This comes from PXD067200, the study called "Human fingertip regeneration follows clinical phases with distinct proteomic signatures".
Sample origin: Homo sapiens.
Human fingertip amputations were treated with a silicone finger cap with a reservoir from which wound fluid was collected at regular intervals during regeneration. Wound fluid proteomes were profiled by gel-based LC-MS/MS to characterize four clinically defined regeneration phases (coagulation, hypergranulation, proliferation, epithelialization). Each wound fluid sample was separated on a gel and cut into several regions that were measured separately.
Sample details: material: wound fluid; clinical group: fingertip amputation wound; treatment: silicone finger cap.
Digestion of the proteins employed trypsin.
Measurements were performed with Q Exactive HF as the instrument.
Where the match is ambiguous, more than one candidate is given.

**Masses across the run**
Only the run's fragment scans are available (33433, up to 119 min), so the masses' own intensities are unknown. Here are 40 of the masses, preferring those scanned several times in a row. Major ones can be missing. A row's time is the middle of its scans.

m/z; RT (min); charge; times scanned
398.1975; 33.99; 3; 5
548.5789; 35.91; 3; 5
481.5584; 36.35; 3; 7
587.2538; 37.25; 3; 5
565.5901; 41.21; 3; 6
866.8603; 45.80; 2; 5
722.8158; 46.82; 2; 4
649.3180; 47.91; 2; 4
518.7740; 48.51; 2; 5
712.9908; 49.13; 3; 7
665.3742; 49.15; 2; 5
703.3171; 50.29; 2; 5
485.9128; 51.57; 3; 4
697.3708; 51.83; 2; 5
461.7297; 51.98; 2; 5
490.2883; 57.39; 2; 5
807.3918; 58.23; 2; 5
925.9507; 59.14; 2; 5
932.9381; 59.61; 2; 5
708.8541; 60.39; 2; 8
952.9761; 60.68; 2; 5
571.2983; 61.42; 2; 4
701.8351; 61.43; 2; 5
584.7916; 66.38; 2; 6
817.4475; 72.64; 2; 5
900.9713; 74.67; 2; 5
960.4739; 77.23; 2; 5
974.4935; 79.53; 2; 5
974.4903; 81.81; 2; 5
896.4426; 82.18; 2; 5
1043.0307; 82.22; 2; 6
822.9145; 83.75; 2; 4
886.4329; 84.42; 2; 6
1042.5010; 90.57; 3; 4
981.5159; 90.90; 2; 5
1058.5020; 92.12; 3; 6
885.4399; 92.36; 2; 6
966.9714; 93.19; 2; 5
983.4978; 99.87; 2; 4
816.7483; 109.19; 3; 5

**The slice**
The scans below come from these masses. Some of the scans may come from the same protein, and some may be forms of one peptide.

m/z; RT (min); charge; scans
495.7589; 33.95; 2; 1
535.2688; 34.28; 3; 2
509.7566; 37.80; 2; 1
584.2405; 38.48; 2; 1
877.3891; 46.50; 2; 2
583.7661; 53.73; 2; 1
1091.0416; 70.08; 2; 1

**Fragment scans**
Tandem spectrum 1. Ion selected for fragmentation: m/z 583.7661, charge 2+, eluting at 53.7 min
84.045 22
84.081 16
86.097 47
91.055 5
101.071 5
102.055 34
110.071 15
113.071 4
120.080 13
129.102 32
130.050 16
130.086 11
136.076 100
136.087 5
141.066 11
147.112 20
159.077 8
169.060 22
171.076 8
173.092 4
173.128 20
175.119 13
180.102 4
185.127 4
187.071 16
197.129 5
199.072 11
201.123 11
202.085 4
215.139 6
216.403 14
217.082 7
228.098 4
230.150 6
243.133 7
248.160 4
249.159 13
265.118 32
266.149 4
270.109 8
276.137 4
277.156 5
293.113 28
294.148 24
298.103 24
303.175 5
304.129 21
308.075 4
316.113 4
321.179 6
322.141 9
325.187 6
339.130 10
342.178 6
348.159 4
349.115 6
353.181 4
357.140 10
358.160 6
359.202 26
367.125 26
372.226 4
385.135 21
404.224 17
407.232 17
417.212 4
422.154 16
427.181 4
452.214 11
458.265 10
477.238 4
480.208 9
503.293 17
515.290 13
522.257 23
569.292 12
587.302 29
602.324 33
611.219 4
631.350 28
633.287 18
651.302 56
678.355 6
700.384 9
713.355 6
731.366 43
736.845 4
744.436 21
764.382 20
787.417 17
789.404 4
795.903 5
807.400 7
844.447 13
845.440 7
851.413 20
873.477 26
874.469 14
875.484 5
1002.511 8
First choice: EGESLEDLM(ox)K
ID confidence: secure
Labelled peaks:
| m/z | ion |
|---|---|
| 147.112 | y1 |
| 294.148 | y2 |
| 407.232 | y3 |
| 522.257 | y4 |
| 651.302 | y5 |
| 764.382 | y6 |
| 851.413 | y7 |
| 187.071 | b2 |
| 316.113 | b3 |
| 129.102 | y1-18 |
| 130.086 | y1-17 |
| 230.150 | y2-64 |
| 276.137 | y2-18 |
| 587.302 | y5-64 |
| 633.287 | y5-18 |
| 700.384 | y6-64 |
| 787.417 | y7-64 |
| 169.060 | b2-18 |
| 298.103 | b3-18 |
| 385.135 | b4-18 |
| 102.055 | a1 |
| 159.077 | a2 |
| 358.160 | int. LED |
| 84.045 | Imm-E-18 |
| 84.081 | Imm-K-17 |
| 86.097 | Imm-L/I |
Probable second peptide in the scan: YEELQVTAGR [z=2] - y1 175.119, b2 293.113, y3 303.175, y4 404.224, b3 422.154, y5 503.293, y6 631.350, y7 744.436, y8 873.477

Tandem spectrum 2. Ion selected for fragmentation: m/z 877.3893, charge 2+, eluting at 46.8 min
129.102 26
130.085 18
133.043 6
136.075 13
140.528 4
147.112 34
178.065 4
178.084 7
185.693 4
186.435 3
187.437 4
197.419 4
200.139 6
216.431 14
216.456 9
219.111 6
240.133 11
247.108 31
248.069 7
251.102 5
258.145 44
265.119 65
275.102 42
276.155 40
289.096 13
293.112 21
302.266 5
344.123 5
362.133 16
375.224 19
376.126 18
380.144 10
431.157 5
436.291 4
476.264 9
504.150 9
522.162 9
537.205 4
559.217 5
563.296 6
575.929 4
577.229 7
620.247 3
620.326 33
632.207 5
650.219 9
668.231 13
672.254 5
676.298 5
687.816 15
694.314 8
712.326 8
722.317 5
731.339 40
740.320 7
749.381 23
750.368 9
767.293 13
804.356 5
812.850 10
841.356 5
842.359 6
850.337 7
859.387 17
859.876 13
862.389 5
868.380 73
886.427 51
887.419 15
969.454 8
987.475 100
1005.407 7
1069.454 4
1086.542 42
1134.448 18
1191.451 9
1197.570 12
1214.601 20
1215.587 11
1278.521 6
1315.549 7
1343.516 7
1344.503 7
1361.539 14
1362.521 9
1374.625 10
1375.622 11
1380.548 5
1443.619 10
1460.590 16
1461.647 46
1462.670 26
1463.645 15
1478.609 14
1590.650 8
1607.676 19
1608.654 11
First choice: (ac)-SYSC(cam)QVTHEGSTVEK
ID confidence: favoured
Labelled peaks:
| m/z | ion |
|---|---|
| 147.112 | y1 |
| 276.155 | y2 |
| 375.224 | y3 |
| 476.264 | y4 |
| 563.296 | y5 |
| 620.326 | y6 |
| 749.381 | y7 |
| 886.427 | y8 |
| 987.475 | y9 |
| 1086.542 | y10 |
| 1214.601 | y11 |
| 1374.625 | y12 |
| 687.816 | y12^2 |
| 1461.647 | y13 |
| 731.339 | y13^2 |
| 293.112 | b2 |
| 380.144 | b3 |
| 668.231 | b5 |
| 767.293 | b6 |
| 1005.407 | b8 |
| 1134.448 | b9 |
| 1191.451 | b10 |
| 1278.521 | b11 |
| 1478.609 | b13 |
| 1607.676 | b14 |
| 129.102 | y1-18 |
| 130.085 | y1-17 |
| 258.145 | y2-18 |
| 969.454 | y9-18 |
| 1197.570 | y11-17 |
| 722.317 | y13-18^2 |
| 804.356 | y14-17^2 |
| 275.102 | b2-18 |
| 362.133 | b3-18 |
| 522.162 | b4-18 |
| 650.219 | b5-18 |
| 850.337 | b7-18 |
| 559.217 | b9-17^2 |
| 1361.539 | b12-18 |
| 1362.521 | b12-17 |
| 1460.590 | b13-18 |
| 1590.650 | b14-17 |
| 265.119 | a2 |
| 868.380 | precursor-18^2 |
| 248.069 | int. SC(cam) |
| 251.102 | int. YS |
| 289.096 | int. C(cam)Q |
| 376.126 | int. SC(cam)Q |
| 133.043 | Imm-C(cam) |
| 136.075 | Imm-Y |
| 1375.622 | y12 13C |

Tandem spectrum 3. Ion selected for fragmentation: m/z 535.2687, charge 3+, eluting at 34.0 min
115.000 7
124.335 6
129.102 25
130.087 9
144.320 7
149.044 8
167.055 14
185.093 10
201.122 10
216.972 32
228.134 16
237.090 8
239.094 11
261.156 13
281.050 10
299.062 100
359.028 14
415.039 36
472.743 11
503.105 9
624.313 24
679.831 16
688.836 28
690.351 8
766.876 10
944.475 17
First choice: not identified

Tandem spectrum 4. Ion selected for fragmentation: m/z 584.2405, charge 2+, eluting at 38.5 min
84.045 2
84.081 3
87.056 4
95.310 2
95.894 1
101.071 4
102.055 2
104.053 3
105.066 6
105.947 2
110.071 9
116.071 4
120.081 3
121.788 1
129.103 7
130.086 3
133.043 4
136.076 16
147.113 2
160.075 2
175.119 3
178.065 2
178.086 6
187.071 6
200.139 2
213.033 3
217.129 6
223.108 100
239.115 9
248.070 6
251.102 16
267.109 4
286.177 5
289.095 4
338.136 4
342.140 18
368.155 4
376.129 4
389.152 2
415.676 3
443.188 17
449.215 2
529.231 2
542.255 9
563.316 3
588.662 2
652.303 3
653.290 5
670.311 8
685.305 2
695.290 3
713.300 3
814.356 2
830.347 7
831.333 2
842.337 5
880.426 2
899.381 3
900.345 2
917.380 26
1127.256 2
First choice: SYSC(cam)QVTHEG
ID confidence: secure
Labelled peaks:
| m/z | ion |
|---|---|
| 342.140 | y3 |
| 443.188 | y4 |
| 542.255 | y5 |
| 670.311 | y6 |
| 830.347 | y7 |
| 415.676 | y7^2 |
| 917.380 | y8 |
| 251.102 | b2 |
| 338.136 | b3 |
| 187.071 | y2-18 |
| 652.303 | y6-18 |
| 653.290 | y6-17 |
| 900.345 | y8-17 |
| 223.108 | a2 |
| 239.115 | int. TH |
| 248.070 | int. SC(cam) |
| 267.109 | int. HE |
| 289.095 | int. C(cam)Q |
| 368.155 | int. THE |
| 376.129 | int. SC(cam)Q |
| 84.045 | Imm-E-18 |
| 101.071 | Imm-Q |
| 102.055 | Imm-E |
| 110.071 | Imm-H |
| 133.043 | Imm-C(cam) |
| 136.076 | Imm-Y |

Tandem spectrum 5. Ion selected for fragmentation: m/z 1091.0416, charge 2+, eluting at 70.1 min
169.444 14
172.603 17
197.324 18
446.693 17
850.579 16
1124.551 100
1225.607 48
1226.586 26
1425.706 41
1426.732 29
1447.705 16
First choice: YAASSYLSLTPEQWK(cam)SHR
ID confidence: outside chance
Also possible: YAASSYLSLTPEQWKSH(cam)R (outside chance)
Labelled peaks, assuming the first:
| m/z | ion |
|---|---|
| 1124.551 | y8 |
| 1225.607 | y9 |
| 1425.706 | y11 |

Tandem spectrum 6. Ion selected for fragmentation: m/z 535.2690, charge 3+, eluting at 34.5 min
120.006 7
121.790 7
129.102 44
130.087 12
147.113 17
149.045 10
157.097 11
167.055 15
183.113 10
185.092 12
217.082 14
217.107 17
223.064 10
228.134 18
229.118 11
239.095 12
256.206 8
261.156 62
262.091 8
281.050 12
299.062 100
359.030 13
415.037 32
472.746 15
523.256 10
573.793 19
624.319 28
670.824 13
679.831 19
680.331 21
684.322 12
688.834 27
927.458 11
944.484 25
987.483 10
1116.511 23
First choice: none found

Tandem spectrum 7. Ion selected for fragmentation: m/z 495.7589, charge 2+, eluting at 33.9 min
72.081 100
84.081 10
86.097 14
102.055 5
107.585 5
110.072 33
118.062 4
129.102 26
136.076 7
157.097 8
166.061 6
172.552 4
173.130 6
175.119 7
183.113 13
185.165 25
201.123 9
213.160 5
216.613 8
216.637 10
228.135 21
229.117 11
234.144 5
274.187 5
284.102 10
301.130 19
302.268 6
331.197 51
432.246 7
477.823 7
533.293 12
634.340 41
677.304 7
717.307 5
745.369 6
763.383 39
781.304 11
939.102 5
First choice: AGVETTTPSK
ID confidence: secure
Labelled peaks:
| m/z | ion |
|---|---|
| 234.144 | y2 |
| 331.197 | y3 |
| 432.246 | y4 |
| 533.293 | y5 |
| 634.340 | y6 |
| 763.383 | y7 |
| 228.135 | b3 |
| 129.102 | y1-18 |
| 745.369 | y7-18 |
| 157.097 | int. GV |
| 201.123 | int. VE-28 |
| 229.117 | int. VE |
| 72.081 | Imm-V |
| 84.081 | Imm-K-17 |
| 102.055 | Imm-E |

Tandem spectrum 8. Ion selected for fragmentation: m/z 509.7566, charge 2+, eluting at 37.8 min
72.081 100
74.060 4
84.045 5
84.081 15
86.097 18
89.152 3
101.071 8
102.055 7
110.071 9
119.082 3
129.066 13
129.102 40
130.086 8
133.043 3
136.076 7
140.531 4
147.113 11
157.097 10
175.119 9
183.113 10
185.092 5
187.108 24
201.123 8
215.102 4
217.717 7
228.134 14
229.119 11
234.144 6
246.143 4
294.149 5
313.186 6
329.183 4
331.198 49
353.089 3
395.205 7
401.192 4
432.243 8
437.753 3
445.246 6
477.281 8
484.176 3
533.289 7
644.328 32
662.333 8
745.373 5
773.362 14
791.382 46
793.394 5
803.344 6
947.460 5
Relative to scan 7, this peptide measures about 28.00 Da heavier. The peaks in common include that scan's b3, y2, y3, y4 and y5. Moved by the same mass: scan 7's y6 to 662.333, y7 to 791.382.
First choice: AGVET(fo)TTPSK
ID confidence: probable
Labelled peaks:
| m/z | ion |
|---|---|
| 147.113 | y1 |
| 234.144 | y2 |
| 331.198 | y3 |
| 432.243 | y4 |
| 533.289 | y5 |
| 662.333 | y6 |
| 791.382 | y7 |
| 947.460 | y9 |
| 129.066 | b2 |
| 228.134 | b3 |
| 129.102 | y1-18 |
| 130.086 | y1-17 |
| 313.186 | y3-18 |
| 644.328 | y6-18 |
| 773.362 | y7-18 |
| 101.071 | a2 |
| 157.097 | int. GV |
| 185.092 | int. PS |
| 201.123 | int. VE-28 |
| 229.119 | int. VE |
| 72.081 | Imm-V |
| 74.060 | Imm-T |
| 84.045 | Imm-E-18 |
| 84.081 | Imm-K-17 |
| 102.055 | Imm-E |

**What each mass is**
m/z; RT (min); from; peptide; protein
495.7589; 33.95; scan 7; AGVETTTPSK; IGLC2 (or a close relative)
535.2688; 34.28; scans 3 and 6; unlabelled; -
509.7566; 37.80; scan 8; AGVET(fo)TTPSK; IGLC2 (or a close relative)
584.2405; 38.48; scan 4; SYSC(cam)QVTHEG; IGLC2 (or a close relative)
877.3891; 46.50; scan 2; (ac)-SYSC(cam)QVTHEGSTVEK (uncertain); IGLC2 (or a close relative), if the peptide is right
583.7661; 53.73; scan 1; EGESLEDLM(ox)K; LCP1
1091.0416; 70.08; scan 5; YAASSYLSLTPEQWK(cam)SHR (only a guess); IGLC2 (or a close relative), if the peptide is right

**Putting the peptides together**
- Scans 4, 7 and 8: 2 peptides of Immunoglobulin lambda constant 2 (IGLC2, P0DOY2). These scans cover residues 51-60 and 84-93 of its 106 residues. Each could also come from a close relative. Scans 2 and 5 may belong here too.